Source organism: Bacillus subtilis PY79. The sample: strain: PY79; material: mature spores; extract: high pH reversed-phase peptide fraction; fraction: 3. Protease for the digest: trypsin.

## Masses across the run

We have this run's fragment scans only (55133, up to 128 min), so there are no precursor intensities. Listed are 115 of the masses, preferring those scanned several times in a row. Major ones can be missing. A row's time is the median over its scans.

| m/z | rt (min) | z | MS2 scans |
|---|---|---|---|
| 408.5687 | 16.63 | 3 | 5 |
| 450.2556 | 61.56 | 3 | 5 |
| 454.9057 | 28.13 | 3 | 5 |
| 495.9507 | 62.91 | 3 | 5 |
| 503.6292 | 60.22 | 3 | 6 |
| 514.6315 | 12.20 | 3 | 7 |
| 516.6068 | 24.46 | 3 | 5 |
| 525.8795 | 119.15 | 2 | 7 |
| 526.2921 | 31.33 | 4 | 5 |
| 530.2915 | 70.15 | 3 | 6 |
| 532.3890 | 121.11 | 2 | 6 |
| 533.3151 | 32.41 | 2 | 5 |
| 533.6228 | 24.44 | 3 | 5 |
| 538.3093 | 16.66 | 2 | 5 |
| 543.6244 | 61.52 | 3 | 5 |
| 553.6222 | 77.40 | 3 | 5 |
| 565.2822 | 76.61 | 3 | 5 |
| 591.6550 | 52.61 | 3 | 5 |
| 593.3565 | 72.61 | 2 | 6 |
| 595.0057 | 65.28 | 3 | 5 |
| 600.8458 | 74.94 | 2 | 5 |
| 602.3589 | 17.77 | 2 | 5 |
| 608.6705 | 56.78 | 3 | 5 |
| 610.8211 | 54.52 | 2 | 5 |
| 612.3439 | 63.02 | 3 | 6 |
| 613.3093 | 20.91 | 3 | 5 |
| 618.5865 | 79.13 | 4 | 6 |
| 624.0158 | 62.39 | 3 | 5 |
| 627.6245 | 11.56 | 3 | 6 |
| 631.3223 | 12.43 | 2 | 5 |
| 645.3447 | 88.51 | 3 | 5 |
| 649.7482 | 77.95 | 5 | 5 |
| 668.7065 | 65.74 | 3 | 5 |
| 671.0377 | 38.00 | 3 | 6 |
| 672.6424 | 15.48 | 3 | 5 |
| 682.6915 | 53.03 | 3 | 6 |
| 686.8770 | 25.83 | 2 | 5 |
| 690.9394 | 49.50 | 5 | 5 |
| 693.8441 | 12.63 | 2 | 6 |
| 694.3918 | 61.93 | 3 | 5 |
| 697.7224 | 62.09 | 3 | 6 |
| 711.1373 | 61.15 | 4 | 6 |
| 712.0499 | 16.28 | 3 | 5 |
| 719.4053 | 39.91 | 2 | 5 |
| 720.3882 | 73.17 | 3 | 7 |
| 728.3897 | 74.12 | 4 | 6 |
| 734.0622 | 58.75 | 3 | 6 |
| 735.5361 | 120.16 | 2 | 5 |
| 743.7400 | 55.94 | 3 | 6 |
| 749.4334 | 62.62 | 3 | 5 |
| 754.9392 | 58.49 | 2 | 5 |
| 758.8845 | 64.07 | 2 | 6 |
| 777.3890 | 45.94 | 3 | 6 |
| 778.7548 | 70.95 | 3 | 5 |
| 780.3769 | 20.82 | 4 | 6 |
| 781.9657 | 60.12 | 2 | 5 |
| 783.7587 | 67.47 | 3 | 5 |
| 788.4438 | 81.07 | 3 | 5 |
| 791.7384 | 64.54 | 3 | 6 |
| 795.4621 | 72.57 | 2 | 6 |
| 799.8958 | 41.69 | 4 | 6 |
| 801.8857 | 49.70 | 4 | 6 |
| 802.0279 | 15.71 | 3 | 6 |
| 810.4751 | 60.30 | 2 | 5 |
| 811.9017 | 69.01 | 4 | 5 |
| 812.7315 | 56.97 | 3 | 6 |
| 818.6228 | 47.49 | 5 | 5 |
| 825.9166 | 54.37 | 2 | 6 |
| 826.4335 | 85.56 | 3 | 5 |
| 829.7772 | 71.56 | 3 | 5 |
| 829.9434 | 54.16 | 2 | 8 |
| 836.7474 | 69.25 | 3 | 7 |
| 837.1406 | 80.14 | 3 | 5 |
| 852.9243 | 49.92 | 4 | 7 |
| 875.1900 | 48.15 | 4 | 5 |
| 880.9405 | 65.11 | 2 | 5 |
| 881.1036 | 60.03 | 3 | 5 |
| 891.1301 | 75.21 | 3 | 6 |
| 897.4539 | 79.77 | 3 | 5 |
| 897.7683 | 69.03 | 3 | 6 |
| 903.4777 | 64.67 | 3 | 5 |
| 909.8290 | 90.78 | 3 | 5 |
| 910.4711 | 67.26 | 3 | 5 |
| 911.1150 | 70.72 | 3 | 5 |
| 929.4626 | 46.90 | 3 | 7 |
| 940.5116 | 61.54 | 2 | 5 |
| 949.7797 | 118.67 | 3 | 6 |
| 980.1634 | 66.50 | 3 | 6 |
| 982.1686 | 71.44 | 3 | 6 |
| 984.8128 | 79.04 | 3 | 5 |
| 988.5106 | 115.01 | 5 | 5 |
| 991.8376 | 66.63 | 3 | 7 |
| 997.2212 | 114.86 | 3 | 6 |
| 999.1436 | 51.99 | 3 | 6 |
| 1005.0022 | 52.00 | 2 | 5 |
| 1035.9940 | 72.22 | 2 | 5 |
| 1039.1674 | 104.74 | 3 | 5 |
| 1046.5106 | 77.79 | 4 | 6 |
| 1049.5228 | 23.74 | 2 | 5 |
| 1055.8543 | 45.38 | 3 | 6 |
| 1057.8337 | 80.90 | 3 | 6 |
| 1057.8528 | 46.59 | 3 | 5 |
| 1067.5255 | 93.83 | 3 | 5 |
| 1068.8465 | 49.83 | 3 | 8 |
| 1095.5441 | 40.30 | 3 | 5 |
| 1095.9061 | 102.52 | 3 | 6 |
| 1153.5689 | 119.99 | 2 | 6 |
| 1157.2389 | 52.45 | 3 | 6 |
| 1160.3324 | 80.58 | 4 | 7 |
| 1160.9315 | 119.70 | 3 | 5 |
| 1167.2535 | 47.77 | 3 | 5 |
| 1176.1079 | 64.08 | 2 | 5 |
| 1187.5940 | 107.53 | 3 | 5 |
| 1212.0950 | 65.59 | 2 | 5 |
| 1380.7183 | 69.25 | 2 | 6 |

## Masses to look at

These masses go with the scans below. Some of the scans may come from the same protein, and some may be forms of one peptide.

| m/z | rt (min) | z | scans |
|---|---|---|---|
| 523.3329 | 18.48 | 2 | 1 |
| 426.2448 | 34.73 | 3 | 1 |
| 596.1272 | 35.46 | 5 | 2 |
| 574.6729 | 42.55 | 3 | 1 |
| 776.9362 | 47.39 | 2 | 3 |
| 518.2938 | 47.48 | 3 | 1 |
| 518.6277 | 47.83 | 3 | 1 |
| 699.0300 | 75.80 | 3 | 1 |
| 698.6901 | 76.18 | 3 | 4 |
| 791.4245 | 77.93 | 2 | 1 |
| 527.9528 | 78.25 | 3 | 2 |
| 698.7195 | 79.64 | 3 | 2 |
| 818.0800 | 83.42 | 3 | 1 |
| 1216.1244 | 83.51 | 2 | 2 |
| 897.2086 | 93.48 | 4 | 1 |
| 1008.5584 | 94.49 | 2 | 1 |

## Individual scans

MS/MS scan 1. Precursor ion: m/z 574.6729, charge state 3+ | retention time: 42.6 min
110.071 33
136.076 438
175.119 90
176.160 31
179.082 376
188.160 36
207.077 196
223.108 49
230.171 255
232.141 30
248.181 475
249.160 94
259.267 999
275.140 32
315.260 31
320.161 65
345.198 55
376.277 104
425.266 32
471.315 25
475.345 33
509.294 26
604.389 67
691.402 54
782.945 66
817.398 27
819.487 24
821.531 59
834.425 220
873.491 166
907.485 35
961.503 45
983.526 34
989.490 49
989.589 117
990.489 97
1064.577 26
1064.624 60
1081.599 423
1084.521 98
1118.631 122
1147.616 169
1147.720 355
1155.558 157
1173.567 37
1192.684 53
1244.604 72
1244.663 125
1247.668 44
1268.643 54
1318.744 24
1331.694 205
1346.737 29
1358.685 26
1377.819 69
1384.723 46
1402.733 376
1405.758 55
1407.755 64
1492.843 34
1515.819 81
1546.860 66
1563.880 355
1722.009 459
Fragment assignments: 230.17: whole tag, 345.20: b1, 376.28: y1, 425.27: b3++, 475.35: y2, 604.39: y3, 821.53: a3, 873.49: y6, 1118.63: b6, 1247.67: b7, 1318.74: a8, 1346.74: b8, 1377.82: y8, 1722.01: p
Likeliest peptide: [TMT6plex]-DFK[TMT6plex]PGDEVK[TMT6plex]
Estimated probability: 90%

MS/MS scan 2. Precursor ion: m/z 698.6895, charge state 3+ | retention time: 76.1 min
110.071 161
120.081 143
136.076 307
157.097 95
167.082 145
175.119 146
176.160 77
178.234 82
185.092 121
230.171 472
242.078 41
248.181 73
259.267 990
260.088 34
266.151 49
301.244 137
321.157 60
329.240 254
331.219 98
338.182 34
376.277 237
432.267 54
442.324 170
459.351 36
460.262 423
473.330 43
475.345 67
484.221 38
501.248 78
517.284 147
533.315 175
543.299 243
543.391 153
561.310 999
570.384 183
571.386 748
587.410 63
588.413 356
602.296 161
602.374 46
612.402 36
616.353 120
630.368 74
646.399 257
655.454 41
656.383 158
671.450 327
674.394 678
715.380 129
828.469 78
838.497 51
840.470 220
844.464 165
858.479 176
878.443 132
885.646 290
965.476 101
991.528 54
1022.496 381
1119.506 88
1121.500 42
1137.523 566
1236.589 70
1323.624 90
Fragment assignments: 136.08: immonium Y, 157.10: int PS-CO, 167.08: int PS-H2O, 175.12: y1, 185.09: int PS, 230.17: whole tag, 242.08: int N[Deamidated]GS-H2O, 260.09: int N[Deamidated]GS, 321.16: y2-NH3, 331.22: b1, 338.18: y2, 432.27: a2, 460.26: b2, 484.22: y3-NH3, 501.25: y3, 533.32: a3, 543.30: b3-H2O, 561.31: b3, 602.30: y4, 646.40: a4, 656.38: b4-H2O, 674.39: b4, 715.38: y5, 840.47: b6-H2O, 858.48: b6, 878.44: y6, 965.48: y7, 1022.50: y8, 1119.51: y9-H2O, 1137.52: y9, 1236.59: y10, 1323.62: y11
Likeliest peptide: [TMT6plex]-TETIPSVN[Deamidated]GSYLTYYR
Estimated probability: 99%

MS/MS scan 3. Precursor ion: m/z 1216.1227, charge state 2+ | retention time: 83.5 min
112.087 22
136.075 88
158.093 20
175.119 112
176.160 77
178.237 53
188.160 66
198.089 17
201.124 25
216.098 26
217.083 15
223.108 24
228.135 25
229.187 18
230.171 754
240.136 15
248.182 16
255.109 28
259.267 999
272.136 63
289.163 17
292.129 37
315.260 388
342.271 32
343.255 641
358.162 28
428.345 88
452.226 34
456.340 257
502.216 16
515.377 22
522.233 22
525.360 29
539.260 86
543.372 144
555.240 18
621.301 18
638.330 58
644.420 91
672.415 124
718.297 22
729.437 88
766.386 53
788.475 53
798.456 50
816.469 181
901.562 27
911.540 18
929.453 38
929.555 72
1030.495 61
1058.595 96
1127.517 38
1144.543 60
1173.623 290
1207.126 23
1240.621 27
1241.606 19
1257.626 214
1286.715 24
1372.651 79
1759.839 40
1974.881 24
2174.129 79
Fragment assignments: 112.09: immonium R-NH3, 136.08: immonium Y, 158.09: y1-NH3, 175.12: y1, 198.09: int NT-H2O, 201.12: int IS, 216.10: int NT, 217.08: int SE, 228.14: int IN, 230.17: whole tag, 272.14: y2-NH3, 289.16: y2, 292.13: int YQ, 315.26: a1, 343.26: b1, 358.16: int LED, 428.35: a2, 452.23: y3, 456.34: b2, 515.38: a3, 522.23: y4-NH3, 525.36: b3-H2O, 539.26: y4, 543.37: b3, 621.30: y5-NH3, 638.33: y5, 644.42: a4, 672.42: b4, 729.44: b5, 766.39: y6, 788.48: a6, 798.46: b6-H2O, 816.47: b6, 901.56: a7, 911.54: b7-H2O, 929.45: y7, 929.56: b7, 1030.50: y8, 1058.60: b8, 1127.52: y9-NH3, 1144.54: y9, 1173.62: b9, 1257.63: y10, 1286.72: b10, 1372.65: y11
Likeliest peptide: [TMT6plex]-LISEGSLEDINTYQVSYNR with an M+1 precursor
Estimated probability: 90%

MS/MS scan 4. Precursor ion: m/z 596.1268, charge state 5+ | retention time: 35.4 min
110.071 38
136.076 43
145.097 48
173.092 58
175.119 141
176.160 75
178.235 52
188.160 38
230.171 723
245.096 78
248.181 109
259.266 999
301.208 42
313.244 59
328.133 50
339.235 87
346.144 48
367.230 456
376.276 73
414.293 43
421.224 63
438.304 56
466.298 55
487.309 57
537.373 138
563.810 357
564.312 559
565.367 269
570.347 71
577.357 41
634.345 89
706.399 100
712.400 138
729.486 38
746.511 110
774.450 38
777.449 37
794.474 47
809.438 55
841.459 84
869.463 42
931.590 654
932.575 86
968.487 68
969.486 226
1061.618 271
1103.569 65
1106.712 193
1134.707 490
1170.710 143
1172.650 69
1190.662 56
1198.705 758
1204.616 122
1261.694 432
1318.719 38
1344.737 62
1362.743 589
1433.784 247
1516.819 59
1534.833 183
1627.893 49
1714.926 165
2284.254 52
Fragment assignments: 110.07: immonium H, 145.10: int TA-CO, 173.09: int TA, 175.12: y1, 230.17: whole tag, 245.10: int PM[Oxidation], 328.13: int PM[Oxidation]T-H2O, 339.24: a1, 346.14: int PM[Oxidation]T, 367.23: b1, 421.22: b5++, 438.30: a2, 466.30: b2, 487.31: int EK[TMT6plex], 537.37: a3, 565.37: b3, 634.35: int M[Oxidation]EK[TMT6plex], 712.40: b4, 729.49: y4-NH3, 746.51: y4, 777.45: b5-CH4SO, 932.58: y6, 1061.62: y7, 1134.71: b6-CH4SO, 1170.71: a6, 1172.65: y8-H2O, 1190.66: y8, 1198.71: b6, 1261.69: y9, 1344.74: y10-H2O, 1362.74: y10, 1433.78: y11, 1516.82: y12-H2O, 1534.83: y12, 1714.93: y14-CH4SO
Likeliest peptide: [TMT6plex]-HVVM[Oxidation]EK[TMT6plex]PM[Oxidation]TATAEEGETLK[TMT6plex]R
Estimated probability: 99%

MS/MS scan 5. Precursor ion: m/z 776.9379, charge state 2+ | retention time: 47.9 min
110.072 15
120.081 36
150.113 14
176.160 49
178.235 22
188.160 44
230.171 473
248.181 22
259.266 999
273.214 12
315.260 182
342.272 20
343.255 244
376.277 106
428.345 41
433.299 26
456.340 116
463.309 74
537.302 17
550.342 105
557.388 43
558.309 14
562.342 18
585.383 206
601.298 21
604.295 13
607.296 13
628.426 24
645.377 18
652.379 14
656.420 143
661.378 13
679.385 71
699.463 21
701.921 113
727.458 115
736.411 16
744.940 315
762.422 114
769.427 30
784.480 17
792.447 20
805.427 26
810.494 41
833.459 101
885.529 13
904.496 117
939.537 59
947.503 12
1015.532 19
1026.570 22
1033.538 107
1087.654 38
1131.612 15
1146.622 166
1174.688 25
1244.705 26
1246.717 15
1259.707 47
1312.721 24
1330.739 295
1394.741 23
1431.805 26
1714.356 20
Fragment assignments: 230.17: whole tag, 315.26: a1, 343.26: b1, 376.28: y1, 428.35: a2, 456.34: b2, 463.31: y2, 550.34: y3, 557.39: a3, 585.38: b3, 628.43: a4, 656.42: b4, 661.38: y4-H2O, 679.39: y4, 699.46: a5, 727.46: b5, 744.94: p-CH4SO++, 762.42: y5-CH4SO, 810.49: b6-CH4SO, 833.46: y6-CH4SO, 904.50: y7-CH4SO, 939.54: b7-CH4SO, 1026.57: b8-CH4SO, 1033.54: y8-CH4SO, 1146.62: y9-CH4SO
Likeliest peptide: [TMT6plex]-IIEAAM[Oxidation]ESSK[TMT6plex]
Estimated probability: 99%

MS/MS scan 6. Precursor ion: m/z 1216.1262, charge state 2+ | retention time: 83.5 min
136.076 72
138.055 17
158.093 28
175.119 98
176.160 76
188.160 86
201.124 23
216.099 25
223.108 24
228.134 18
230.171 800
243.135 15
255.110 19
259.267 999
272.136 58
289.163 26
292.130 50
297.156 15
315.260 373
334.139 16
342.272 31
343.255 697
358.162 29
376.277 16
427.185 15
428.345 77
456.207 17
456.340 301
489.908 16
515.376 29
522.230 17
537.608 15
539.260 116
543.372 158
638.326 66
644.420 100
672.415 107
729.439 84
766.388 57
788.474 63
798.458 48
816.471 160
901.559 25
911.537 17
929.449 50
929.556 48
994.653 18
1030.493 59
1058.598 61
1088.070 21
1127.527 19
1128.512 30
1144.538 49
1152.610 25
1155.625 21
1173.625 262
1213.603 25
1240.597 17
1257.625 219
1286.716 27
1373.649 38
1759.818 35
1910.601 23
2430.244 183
Fragment assignments: 136.08: immonium Y, 158.09: y1-NH3, 175.12: y1, 201.12: int IS, 216.10: int NT, 228.13: int IN, 230.17: whole tag, 243.14: int LE, 272.14: y2-NH3, 289.16: y2, 292.13: int YQ, 315.26: a1, 343.26: b1, 358.16: int LED, 428.35: a2, 456.34: b2, 515.38: a3, 522.23: y4-NH3, 539.26: y4, 543.37: b3, 638.33: y5, 644.42: a4, 672.42: b4, 729.44: b5, 766.39: y6, 788.47: a6, 798.46: b6-H2O, 816.47: b6, 901.56: a7, 911.54: b7-H2O, 929.45: y7, 929.56: b7, 1030.49: y8, 1058.60: b8, 1144.54: y9, 1173.63: b9, 1240.60: y10-NH3, 1257.63: y10, 1286.72: b10, 2430.24: p
Likeliest peptide: [TMT6plex]-LISEGSLEDINTYQVSYNR with an M+1 precursor
Estimated probability: 99%

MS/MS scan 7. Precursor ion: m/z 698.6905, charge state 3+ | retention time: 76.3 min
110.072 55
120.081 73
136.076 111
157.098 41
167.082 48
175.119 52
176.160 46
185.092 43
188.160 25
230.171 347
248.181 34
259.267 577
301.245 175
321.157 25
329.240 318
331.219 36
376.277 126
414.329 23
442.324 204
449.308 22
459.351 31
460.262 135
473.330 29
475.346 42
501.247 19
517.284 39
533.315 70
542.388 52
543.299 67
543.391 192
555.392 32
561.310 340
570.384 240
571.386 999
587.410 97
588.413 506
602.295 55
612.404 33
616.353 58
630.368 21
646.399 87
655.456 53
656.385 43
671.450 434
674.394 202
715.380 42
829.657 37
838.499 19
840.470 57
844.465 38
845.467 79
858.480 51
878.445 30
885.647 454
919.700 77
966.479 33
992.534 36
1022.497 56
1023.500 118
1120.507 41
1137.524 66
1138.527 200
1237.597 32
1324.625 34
Same precursor as scan 2 and at about the same time. The peaks in common include scan 2's b6, y1, y3, y4, y5, y6, y8 and y9.
Fragment assignments: 136.08: immonium Y, 175.12: y1, 230.17: whole tag, 321.16: y2-NH3, 331.22: b1, 460.26: b2, 501.25: y3, 533.32: a3, 543.30: b3-H2O, 561.31: b3, 602.30: y4, 646.40: a4, 656.39: b4-H2O, 674.39: b4, 715.38: y5, 840.47: b6-H2O, 858.48: b6, 878.45: y6, 1022.50: y8, 1120.51: y9-NH3, 1137.52: y9
Likeliest peptide: [TMT6plex]-TETIPSVN[Deamidated]GSYLTYYR
Estimated probability: 90%

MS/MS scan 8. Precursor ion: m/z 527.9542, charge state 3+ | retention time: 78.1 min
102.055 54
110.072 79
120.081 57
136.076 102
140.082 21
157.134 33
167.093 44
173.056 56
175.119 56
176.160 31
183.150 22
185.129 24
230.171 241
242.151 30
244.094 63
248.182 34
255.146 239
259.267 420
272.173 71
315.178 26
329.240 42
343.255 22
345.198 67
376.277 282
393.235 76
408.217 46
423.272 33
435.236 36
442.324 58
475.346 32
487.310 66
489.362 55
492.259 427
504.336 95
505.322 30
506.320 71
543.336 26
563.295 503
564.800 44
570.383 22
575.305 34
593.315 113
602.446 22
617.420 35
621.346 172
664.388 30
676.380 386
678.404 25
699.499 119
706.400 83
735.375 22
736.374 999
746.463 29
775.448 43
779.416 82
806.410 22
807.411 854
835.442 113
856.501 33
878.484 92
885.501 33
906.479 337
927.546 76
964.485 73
Fragment assignments: 136.08: immonium Y, 157.13: int LA-CO, 175.12: y1, 185.13: int LA, 230.17: whole tag, 242.15: int LAG, 255.15: y2-NH3, 272.17: y2, 393.24: b1, 435.24: y3, 492.26: y4, 506.32: b2, 563.30: y5, 621.35: b3, 676.38: y6, 736.37: b4, 775.45: y7, 779.42: a5, 807.41: b5, 878.48: a6, 906.48: b6
Likeliest peptide: [TMT6plex]-YLDDAVLAGYPR
Estimated probability: 99%

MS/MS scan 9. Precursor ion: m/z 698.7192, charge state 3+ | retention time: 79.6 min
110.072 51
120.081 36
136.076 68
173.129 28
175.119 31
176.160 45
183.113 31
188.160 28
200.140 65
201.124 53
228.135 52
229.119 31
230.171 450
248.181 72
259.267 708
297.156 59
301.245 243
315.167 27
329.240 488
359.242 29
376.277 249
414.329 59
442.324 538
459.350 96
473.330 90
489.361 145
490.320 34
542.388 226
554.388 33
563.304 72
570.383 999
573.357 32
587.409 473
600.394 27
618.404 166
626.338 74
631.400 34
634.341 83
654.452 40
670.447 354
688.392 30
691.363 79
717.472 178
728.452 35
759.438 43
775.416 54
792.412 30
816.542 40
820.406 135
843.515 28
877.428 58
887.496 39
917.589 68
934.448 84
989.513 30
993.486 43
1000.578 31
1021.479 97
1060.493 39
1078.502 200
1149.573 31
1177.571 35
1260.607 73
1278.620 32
Fragment assignments: 120.08: immonium F, 230.17: whole tag, 359.24: y4++, 376.28: y1, 489.36: y2, 563.30: b3, 600.39: y3-H2O, 618.40: y3, 634.34: b4, 691.36: b5, 717.47: y4, 792.41: a6, 816.54: y5, 820.41: b6, 877.43: b7, 917.59: y6, 934.45: b8, 993.49: a9, 1021.48: b9, 1060.49: b10-H2O, 1078.50: b10, 1149.57: a11, 1177.57: b11, 1260.61: b12-H2O, 1278.62: b12
Likeliest peptide: [TMT6plex]-FGEAGEGGSGVTVVELK[TMT6plex]
Estimated probability: 99%

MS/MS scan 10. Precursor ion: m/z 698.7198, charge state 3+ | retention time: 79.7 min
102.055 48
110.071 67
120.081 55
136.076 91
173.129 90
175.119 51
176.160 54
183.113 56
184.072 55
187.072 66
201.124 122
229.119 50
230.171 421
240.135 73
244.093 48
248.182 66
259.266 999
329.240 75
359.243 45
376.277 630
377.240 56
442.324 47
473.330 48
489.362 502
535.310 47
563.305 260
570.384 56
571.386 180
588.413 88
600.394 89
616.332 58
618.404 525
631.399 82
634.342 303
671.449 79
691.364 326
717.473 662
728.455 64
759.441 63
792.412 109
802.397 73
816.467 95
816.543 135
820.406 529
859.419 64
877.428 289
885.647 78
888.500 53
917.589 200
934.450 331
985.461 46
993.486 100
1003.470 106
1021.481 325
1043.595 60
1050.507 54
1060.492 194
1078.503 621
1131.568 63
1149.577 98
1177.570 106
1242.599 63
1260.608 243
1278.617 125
The same precursor as scan 9 and at about the same time. Recurring here: that scan's b12, y1, y2, y3, y4, y4++, y5 and y6.
Fragment assignments: 102.06: immonium E, 120.08: immonium F, 173.13: int VT-CO, 183.11: int VT-H2O, 187.07: int GE, 201.12: int VT, 229.12: int VE, 230.17: whole tag, 244.09: int GEG, 359.24: y4++, 376.28: y1, 377.24: b1, 489.36: y2, 535.31: a3, 563.31: b3, 600.39: y3-H2O, 616.33: b4-H2O, 618.40: y3, 634.34: b4, 691.36: b5, 717.47: y4, 792.41: a6, 802.40: b6-H2O, 816.54: y5, 820.41: b6, 859.42: b7-H2O, 877.43: b7, 917.59: y6, 934.45: b8, 993.49: a9, 1003.47: b9-H2O, 1021.48: b9, 1050.51: a10, 1060.49: b10-H2O, 1078.50: b10, 1149.58: a11, 1177.57: b11, 1260.61: b12-H2O, 1278.62: b12
Likeliest peptide: [TMT6plex]-FGEAGEGGSGVTVVELK[TMT6plex]
Estimated probability: 99%

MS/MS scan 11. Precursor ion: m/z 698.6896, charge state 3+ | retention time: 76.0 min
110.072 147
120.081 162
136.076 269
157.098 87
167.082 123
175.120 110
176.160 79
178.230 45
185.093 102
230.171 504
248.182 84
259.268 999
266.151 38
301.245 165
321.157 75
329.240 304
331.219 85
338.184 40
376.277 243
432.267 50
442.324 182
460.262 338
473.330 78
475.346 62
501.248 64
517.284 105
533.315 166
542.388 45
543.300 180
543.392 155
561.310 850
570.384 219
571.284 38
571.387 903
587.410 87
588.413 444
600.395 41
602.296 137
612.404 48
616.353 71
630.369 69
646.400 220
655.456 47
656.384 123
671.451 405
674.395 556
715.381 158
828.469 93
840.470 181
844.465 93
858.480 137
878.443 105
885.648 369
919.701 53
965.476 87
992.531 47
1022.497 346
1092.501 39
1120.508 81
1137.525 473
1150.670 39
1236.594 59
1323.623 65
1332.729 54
Same precursor as scan 2 and at about the same time. Shared peaks include scan 2's y4, y5, y6, y7, y8, y9, y10 and y11.
Fragment assignments: 136.08: immonium Y, 157.10: int PS-CO, 167.08: int PS-H2O, 175.12: y1, 185.09: int PS, 230.17: whole tag, 321.16: y2-NH3, 331.22: b1, 338.18: y2, 432.27: a2, 460.26: b2, 501.25: y3, 533.32: a3, 543.30: b3-H2O, 561.31: b3, 602.30: y4, 646.40: a4, 656.38: b4-H2O, 674.40: b4, 715.38: y5, 840.47: b6-H2O, 858.48: b6, 878.44: y6, 965.48: y7, 1022.50: y8, 1120.51: y9-NH3, 1137.53: y9, 1236.59: y10, 1323.62: y11
Likeliest peptide: [TMT6plex]-TETIPSVN[Deamidated]GSYLTYYR
Estimated probability: 99%

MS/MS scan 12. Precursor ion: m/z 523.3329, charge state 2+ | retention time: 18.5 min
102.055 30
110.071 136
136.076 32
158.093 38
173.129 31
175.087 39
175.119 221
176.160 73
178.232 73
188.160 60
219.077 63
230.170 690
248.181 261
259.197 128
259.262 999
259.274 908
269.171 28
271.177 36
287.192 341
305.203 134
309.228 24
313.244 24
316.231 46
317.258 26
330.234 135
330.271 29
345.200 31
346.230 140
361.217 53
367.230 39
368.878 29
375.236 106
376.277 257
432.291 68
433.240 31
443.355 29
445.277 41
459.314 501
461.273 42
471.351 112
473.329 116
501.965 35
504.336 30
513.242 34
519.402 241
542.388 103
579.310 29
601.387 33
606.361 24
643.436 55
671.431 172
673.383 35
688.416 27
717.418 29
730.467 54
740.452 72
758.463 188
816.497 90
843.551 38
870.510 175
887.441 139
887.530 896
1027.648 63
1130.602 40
Fragment assignments: 102.06: immonium E, 158.09: y1-NH3, 175.12: y1, 230.17: whole tag, 271.18: y2-NH3, 330.27: a1, 375.24: y3, 443.36: a2, 471.35: b2, 542.39: b3, 643.44: a4, 671.43: b4, 730.47: a5, 740.45: b5-H2O, 758.46: b5
Likeliest peptide: K[TMT6plex]IAESIR
Estimated probability: 50%
Not ruled out: [TMT6plex]-KIAESIR (prob. 5%); something unlisted (prob. 45%)
The fragments leave the site open.

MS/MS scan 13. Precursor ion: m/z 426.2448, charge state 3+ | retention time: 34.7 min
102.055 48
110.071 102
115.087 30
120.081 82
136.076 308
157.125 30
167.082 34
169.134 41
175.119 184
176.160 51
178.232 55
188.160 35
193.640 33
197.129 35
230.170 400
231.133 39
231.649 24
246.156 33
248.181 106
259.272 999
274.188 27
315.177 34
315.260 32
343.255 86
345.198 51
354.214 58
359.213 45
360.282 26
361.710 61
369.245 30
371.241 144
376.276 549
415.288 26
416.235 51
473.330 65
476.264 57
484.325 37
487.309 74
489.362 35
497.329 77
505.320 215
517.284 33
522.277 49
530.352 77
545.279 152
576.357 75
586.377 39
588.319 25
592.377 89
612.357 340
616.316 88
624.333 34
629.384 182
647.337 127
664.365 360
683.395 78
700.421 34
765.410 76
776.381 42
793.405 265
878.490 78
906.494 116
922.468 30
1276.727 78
Fragment assignments: 102.06: immonium E, 136.08: immonium Y, 175.12: y1, 193.64: b1++, 230.17: whole tag, 274.19: y2, 354.21: y3-NH3, 371.24: y3, 484.33: y4, 647.34: b3-NH3, 664.37: b3, 765.41: a4, 776.38: b4-NH3, 793.41: b4, 878.49: a5, 906.49: b5, 1276.73: p
Likeliest peptide: [TMT6plex]-RYDELPVR
Estimated probability: 99%

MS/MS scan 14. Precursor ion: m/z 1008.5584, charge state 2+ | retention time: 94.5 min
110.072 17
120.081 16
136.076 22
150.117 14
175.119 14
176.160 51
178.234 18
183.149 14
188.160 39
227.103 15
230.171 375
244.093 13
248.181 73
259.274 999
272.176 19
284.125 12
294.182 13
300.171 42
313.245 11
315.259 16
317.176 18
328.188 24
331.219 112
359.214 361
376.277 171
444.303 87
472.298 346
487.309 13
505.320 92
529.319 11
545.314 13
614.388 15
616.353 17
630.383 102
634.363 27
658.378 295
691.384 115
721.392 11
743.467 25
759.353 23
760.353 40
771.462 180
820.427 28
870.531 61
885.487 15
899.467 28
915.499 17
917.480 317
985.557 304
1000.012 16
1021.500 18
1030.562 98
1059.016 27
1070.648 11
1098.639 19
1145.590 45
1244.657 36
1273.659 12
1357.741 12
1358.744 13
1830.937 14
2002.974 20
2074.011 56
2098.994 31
Fragment assignments: 227.10: int PE, 230.17: whole tag, 272.18: int LW-CO, 284.13: int PEG, 300.17: int LW, 328.19: int LVD, 331.22: a1, 359.21: b1, 376.28: y1, 444.30: a2, 472.30: b2, 487.31: y2-H2O, 505.32: y2, 616.35: y3-H2O, 630.38: a3, 634.36: y3, 658.38: b3, 691.38: y4, 743.47: a4, 771.46: b4, 820.43: y5, 870.53: b5, 899.47: y6-H2O, 917.48: y6, 985.56: b6, 1030.56: y7, 1070.65: a7, 1098.64: b7, 1145.59: y8, 1244.66: y9, 1357.74: y10, 1358.74: y10 isotope
Likeliest peptide: [TMT6plex]-ELWLVDIPEGEEK[TMT6plex] with an M+1 precursor
Estimated probability: 99%

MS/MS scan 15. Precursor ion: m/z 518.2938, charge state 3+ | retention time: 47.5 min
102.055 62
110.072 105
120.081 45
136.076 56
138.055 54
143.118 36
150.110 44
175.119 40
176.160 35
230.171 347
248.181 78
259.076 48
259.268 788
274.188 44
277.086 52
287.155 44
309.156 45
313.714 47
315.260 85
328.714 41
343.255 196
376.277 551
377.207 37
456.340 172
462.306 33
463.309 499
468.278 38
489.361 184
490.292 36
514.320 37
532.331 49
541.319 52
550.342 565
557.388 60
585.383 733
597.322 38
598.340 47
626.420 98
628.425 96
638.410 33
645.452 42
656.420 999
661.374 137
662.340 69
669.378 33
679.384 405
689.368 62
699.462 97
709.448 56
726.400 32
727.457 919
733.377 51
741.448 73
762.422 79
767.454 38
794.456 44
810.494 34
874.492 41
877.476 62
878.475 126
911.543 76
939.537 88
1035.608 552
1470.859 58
The same neutral mass as scan 5, in a different charge state and at about the same time. Recurring here: scan 5's b2, b3, b4, b5, y1, y2, y3 and y4.
Fragment assignments: 102.06: immonium E, 230.17: whole tag, 259.08: int M[Oxidation]E-H2O, 277.09: int M[Oxidation]E, 315.26: a1, 343.26: b1, 376.28: y1, 456.34: b2, 463.31: y2, 532.33: y3-H2O, 550.34: y3, 557.39: a3, 585.38: b3, 628.43: a4, 638.41: b4-H2O, 656.42: b4, 661.37: y4-H2O, 679.38: y4, 699.46: a5, 709.45: b5-H2O, 727.46: b5, 762.42: y5-CH4SO, 810.49: b6-CH4SO, 874.49: b6, 939.54: b7-CH4SO
Likeliest peptide: [TMT6plex]-IIEAAM[Oxidation]ESSK[TMT6plex]
Estimated probability: 99%

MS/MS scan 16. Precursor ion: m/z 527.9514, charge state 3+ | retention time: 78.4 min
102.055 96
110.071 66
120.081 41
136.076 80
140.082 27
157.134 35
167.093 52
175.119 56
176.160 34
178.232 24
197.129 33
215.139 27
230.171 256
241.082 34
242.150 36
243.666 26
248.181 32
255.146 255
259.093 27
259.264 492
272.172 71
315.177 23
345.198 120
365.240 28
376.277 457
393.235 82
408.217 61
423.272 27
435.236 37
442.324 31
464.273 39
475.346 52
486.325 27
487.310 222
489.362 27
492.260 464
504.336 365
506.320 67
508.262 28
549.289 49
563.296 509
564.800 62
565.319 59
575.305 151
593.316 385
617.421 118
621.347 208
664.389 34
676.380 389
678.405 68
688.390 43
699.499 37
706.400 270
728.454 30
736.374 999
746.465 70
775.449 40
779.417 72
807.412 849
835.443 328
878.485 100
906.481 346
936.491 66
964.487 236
The same precursor as scan 8 and at about the same time. Shared peaks include that scan's b6, y1, y2, y3, y4, y5, y6 and y7.
Fragment assignments: 136.08: immonium Y, 175.12: y1, 230.17: whole tag, 242.15: int LAG, 255.15: y2-NH3, 272.17: y2, 365.24: a1, 393.24: b1, 435.24: y3, 492.26: y4, 506.32: b2, 563.30: y5, 621.35: b3, 676.38: y6, 736.37: b4, 775.45: y7, 779.42: a5, 807.41: b5, 878.49: a6, 906.48: b6
Likeliest peptide: [TMT6plex]-YLDDAVLAGYPR
Estimated probability: 90%

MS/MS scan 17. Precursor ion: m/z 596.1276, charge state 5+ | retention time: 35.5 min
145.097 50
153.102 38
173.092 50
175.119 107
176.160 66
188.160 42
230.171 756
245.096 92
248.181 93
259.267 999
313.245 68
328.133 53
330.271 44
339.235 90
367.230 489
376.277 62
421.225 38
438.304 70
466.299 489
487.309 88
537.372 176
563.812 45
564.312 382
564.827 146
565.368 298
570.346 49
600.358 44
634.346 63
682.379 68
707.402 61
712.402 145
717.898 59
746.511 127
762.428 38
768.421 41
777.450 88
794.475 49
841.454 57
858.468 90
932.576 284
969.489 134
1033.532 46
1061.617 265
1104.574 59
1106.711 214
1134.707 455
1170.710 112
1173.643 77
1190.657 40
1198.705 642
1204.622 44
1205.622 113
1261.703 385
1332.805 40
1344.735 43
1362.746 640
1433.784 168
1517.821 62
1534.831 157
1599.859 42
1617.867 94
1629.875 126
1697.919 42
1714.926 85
Same precursor as scan 4 and at about the same time. Shared peaks include scan 4's y4, y6, y7, y8, y9, y10, y11 and y12.
Fragment assignments: 145.10: int TA-CO, 173.09: int TA, 175.12: y1, 230.17: whole tag, 245.10: int PM[Oxidation], 339.24: a1, 367.23: b1, 421.23: b5++, 438.30: a2, 466.30: b2, 487.31: int EK[TMT6plex], 537.37: a3, 565.37: b3, 634.35: int M[Oxidation]EK[TMT6plex], 712.40: b4, 746.51: y4, 777.45: b5-CH4SO, 841.45: b5, 858.47: b11++, 932.58: y6, 1061.62: y7, 1134.71: b6-CH4SO, 1170.71: a6, 1173.64: y8-NH3, 1190.66: y8, 1198.71: b6, 1261.70: y9, 1344.74: y10-H2O, 1362.75: y10, 1433.78: y11, 1534.83: y12, 1617.87: y13-CH4SO, 1697.92: b11-H2O, 1714.93: y14-CH4SO
Likeliest peptide: [TMT6plex]-HVVM[Oxidation]EK[TMT6plex]PM[Oxidation]TATAEEGETLK[TMT6plex]R
Estimated probability: 99%

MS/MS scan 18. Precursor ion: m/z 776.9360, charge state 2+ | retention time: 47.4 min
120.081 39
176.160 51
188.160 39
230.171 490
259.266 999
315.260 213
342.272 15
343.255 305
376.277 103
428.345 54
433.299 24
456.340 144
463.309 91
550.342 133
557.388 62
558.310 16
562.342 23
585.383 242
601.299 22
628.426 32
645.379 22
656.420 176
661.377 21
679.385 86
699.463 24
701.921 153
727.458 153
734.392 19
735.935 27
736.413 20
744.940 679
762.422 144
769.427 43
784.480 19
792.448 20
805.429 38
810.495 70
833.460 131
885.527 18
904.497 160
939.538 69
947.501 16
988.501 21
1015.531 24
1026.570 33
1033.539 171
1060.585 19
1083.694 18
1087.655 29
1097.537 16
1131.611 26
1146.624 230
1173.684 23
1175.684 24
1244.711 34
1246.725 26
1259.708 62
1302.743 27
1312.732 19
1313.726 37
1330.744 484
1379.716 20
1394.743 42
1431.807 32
Same neutral mass as scan 15, at another charge and at about the same time. The peaks in common include scan 15's b2, b3, b4, b5, y1, y2, y3 and y4.
Fragment assignments: 230.17: whole tag, 315.26: a1, 343.26: b1, 376.28: y1, 428.35: a2, 456.34: b2, 463.31: y2, 550.34: y3, 557.39: a3, 585.38: b3, 628.43: a4, 656.42: b4, 661.38: y4-H2O, 679.39: y4, 699.46: a5, 727.46: b5, 744.94: p-CH4SO++, 762.42: y5-CH4SO, 810.50: b6-CH4SO, 833.46: y6-CH4SO, 904.50: y7-CH4SO, 939.54: b7-CH4SO, 1026.57: b8-CH4SO, 1033.54: y8-CH4SO, 1097.54: y8, 1146.62: y9-CH4SO
Likeliest peptide: [TMT6plex]-IIEAAM[Oxidation]ESSK[TMT6plex]
Estimated probability: 99%

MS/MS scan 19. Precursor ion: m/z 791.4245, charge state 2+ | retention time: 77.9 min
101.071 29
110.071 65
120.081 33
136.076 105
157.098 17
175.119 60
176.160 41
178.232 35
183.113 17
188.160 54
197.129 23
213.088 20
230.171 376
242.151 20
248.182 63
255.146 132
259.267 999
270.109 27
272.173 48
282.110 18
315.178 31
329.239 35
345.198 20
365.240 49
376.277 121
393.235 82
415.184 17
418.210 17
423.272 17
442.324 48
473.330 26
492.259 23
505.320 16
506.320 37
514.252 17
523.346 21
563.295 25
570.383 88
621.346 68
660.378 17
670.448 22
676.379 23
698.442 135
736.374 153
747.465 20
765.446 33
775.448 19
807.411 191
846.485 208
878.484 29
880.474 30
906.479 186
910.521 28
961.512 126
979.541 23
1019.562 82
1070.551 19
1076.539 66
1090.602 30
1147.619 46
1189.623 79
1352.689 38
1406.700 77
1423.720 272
Same neutral mass as scan 16, in a different charge state and at about the same time. Recurring here: that scan's b5, b6, y1, y2, y4, y5, y6 and y7.
Fragment assignments: 136.08: immonium Y, 175.12: y1, 230.17: whole tag, 242.15: int LAG, 255.15: y2-NH3, 272.17: y2, 365.24: a1, 393.24: b1, 415.18: int LDDA, 418.21: y3-NH3, 492.26: y4, 506.32: b2, 563.30: y5, 621.35: b3, 676.38: y6, 736.37: b4, 775.45: y7, 807.41: b5, 846.49: y8, 878.48: a6, 906.48: b6, 961.51: y9, 1019.56: b7, 1076.54: y10, 1090.60: b8, 1147.62: b9, 1189.62: y11
Likeliest peptide: [TMT6plex]-YLDDAVLAGYPR
Estimated probability: 99%

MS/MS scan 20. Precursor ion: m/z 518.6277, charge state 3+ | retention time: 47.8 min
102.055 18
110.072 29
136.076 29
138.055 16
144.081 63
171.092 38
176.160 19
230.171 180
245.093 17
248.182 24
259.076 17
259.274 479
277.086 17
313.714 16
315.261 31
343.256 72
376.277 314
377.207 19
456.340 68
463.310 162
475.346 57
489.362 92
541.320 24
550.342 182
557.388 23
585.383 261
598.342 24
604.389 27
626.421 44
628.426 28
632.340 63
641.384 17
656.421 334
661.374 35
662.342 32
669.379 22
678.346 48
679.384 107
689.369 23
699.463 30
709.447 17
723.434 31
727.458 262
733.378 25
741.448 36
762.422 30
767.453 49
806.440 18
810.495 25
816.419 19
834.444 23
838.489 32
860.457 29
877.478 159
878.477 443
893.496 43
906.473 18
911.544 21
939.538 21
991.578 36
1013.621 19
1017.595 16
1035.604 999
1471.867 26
Fragment assignments: 102.06: immonium E, 230.17: whole tag, 315.26: a1, 343.26: b1, 376.28: y1, 456.34: b2, 463.31: y2, 550.34: y3, 557.39: a3, 585.38: b3, 628.43: a4, 656.42: b4, 661.37: y4-H2O, 679.38: y4, 699.46: a5, 709.45: b5-H2O, 727.46: b5, 762.42: y5-CH4SO, 810.50: b6-CH4SO, 939.54: b7-CH4SO
Likeliest peptide: [TMT6plex]-IIEAAM[Oxidation]ESSK[TMT6plex] with an M+1 precursor
Estimated probability: 99%

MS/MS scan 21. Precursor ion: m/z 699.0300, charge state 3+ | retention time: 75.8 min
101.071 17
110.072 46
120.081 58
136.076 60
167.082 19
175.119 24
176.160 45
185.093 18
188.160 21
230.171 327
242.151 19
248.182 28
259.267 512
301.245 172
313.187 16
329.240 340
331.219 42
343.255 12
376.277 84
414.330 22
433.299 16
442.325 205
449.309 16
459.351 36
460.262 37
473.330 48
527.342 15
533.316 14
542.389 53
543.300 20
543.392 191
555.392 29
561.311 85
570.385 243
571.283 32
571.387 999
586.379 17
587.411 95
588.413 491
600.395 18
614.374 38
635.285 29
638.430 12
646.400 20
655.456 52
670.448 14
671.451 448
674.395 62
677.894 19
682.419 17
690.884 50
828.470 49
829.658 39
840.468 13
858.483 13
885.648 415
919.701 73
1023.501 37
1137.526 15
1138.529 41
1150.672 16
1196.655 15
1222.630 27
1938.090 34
Fragment assignments: 136.08: immonium Y, 175.12: y1, 230.17: whole tag, 331.22: b1, 460.26: b2, 533.32: a3, 543.30: b3-H2O, 561.31: b3, 646.40: a4, 674.40: b4, 840.47: b6-H2O, 858.48: b6, 1137.53: y9, 1138.53: y9 isotope
Likeliest peptide: [TMT6plex]-TETIPSVN[Deamidated]GSYLTYYR with an M+1 precursor
Estimated probability: 60%
Not ruled out: [TMT6plex]-TETIPSVNGSYLTYYR with an M+2 precursor (prob. 10%); something unlisted (prob. 30%)
The 1 Da shift has two readings: isotope or deamidation.

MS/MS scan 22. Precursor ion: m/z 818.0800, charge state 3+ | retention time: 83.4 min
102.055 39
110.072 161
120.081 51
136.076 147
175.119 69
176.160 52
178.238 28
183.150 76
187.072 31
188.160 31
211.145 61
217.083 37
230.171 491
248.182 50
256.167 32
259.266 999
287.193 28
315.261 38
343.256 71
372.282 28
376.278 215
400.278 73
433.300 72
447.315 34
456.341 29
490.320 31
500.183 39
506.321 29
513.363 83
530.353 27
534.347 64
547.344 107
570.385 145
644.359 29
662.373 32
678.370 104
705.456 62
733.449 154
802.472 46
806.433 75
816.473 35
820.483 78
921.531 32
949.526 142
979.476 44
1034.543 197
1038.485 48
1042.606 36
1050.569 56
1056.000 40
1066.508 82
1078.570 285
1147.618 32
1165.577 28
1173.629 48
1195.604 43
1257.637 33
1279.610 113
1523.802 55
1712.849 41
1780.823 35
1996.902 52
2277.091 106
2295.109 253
Fragment assignments: 102.06: immonium E, 136.08: immonium Y, 175.12: y1, 230.17: whole tag, 315.26: a1, 343.26: b1, 456.34: b2, 816.47: b6, 1195.60: b9, 1257.64: y10, 1523.80: b12, 1780.82: y15, 1996.90: y17
Likeliest peptide: [TMT6plex]-LISEGSLEDINTYQVSYNR with a sodium ion in place of a proton (+21.982 Da); the site is not settled
Estimated probability: 40%
Not ruled out: something unlisted (prob. 60%)

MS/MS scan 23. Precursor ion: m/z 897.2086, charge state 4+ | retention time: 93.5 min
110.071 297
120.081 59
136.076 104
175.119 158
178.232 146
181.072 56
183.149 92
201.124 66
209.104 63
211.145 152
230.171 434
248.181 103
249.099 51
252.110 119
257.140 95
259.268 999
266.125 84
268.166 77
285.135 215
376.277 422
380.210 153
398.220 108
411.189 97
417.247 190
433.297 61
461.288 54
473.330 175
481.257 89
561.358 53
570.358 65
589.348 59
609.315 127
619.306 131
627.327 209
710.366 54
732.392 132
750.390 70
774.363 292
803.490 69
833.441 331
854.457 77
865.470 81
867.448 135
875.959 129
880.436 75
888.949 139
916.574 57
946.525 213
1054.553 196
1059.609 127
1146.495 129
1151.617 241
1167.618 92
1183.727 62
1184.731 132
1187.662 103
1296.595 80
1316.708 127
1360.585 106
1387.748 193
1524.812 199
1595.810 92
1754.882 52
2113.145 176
Fragment assignments: 110.07: immonium H, 120.08: immonium F, 175.12: y1, 183.15: int IP-CO, 201.12: int LS, 209.10: int HA, 211.15: int IP, 257.14: a2, 266.13: int HQ, 285.14: b2, 380.21: b3-H2O, 398.22: b3, 417.25: y3, 461.29: int PLIH, 481.26: b4-H2O, 589.35: int PLIHQ, 609.32: b5-H2O, 619.31: y5, 627.33: b5, 710.37: b6-CH4SO, 732.39: y6, 774.36: b6, 833.44: y7, 946.53: y8, 1059.61: y9, 1146.50: b10, 1187.66: y10, 1296.60: b12-CH4SO, 1316.71: y11, 1360.59: b12, 1387.75: y12, 1524.81: y13, 2113.15: y18
Likeliest peptide: HFITQM[Oxidation]AEDGVDIPLIHQHAEQLITLSDLER
Estimated probability: 99%

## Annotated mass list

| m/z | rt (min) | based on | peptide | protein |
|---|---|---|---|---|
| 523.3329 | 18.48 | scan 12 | K[TMT6plex]IAESIR (only a guess) | iolW, if the peptide is right |
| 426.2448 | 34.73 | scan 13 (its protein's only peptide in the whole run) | [TMT6plex]-RYDELPVR | licH (rests on one peptide) |
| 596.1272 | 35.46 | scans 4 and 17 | [TMT6plex]-HVVM[Oxidation]EK[TMT6plex]PM[Oxidation]TATAEEGETLK[TMT6plex]R | iolW |
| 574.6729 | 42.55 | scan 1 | [TMT6plex]-DFK[TMT6plex]PGDEVK[TMT6plex] | mutSB |
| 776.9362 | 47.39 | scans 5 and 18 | [TMT6plex]-IIEAAM[Oxidation]ESSK[TMT6plex] | iolW |
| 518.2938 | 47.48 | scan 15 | [TMT6plex]-IIEAAM[Oxidation]ESSK[TMT6plex] | iolW |
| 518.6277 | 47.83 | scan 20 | [TMT6plex]-IIEAAM[Oxidation]ESSK[TMT6plex] with an M+1 precursor | iolW |
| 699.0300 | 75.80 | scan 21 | [TMT6plex]-TETIPSVN[Deamidated]GSYLTYYR with an M+1 precursor (uncertain) | iolW, if the peptide is right |
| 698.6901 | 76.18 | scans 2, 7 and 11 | [TMT6plex]-TETIPSVN[Deamidated]GSYLTYYR | iolW |
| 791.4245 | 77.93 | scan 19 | [TMT6plex]-YLDDAVLAGYPR | mutSB |
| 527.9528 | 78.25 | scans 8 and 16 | [TMT6plex]-YLDDAVLAGYPR | mutSB |
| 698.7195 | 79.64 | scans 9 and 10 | [TMT6plex]-FGEAGEGGSGVTVVELK[TMT6plex] | mutSB |
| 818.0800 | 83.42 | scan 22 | [TMT6plex]-LISEGSLEDINTYQVSYNR with a sodium ion in place of a proton (+21.982 Da) (unlocalised) (only a guess) | iolW, if the peptide is right |
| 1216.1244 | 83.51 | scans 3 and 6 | [TMT6plex]-LISEGSLEDINTYQVSYNR with an M+1 precursor | iolW |
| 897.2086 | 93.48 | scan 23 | HFITQM[Oxidation]AEDGVDIPLIHQHAEQLITLSDLER | mutSB |
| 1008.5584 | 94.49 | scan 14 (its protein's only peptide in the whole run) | [TMT6plex]-ELWLVDIPEGEEK[TMT6plex] with an M+1 precursor | licH (rests on one peptide) |

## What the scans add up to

- Scans 1, 8, 9, 10, 16, 19 and 23: 4 peptides of Putative endonuclease MutS2 (mutSB, P94545). These scans cover residues 104-134, 638-646, 727-738 and 769-785 of its 785 residues.
- Scans 2, 3, 4, 5, 6, 7, 11, 15, 17, 18 and 20: 4 peptides of scyllo-inositol 2-dehydrogenase (NADP(+)) IolW (iolW, O32223). These scans cover residues 99-118, 145-163, 300-315 and 340-349 of its 358 residues. Scans 12, 21 and 22 may belong here too.
- Scans 13 and 14: 2 peptides of Probable 6-phospho-beta-glucosidase (licH, P46320). These scans cover residues 27-47 of its 442 residues.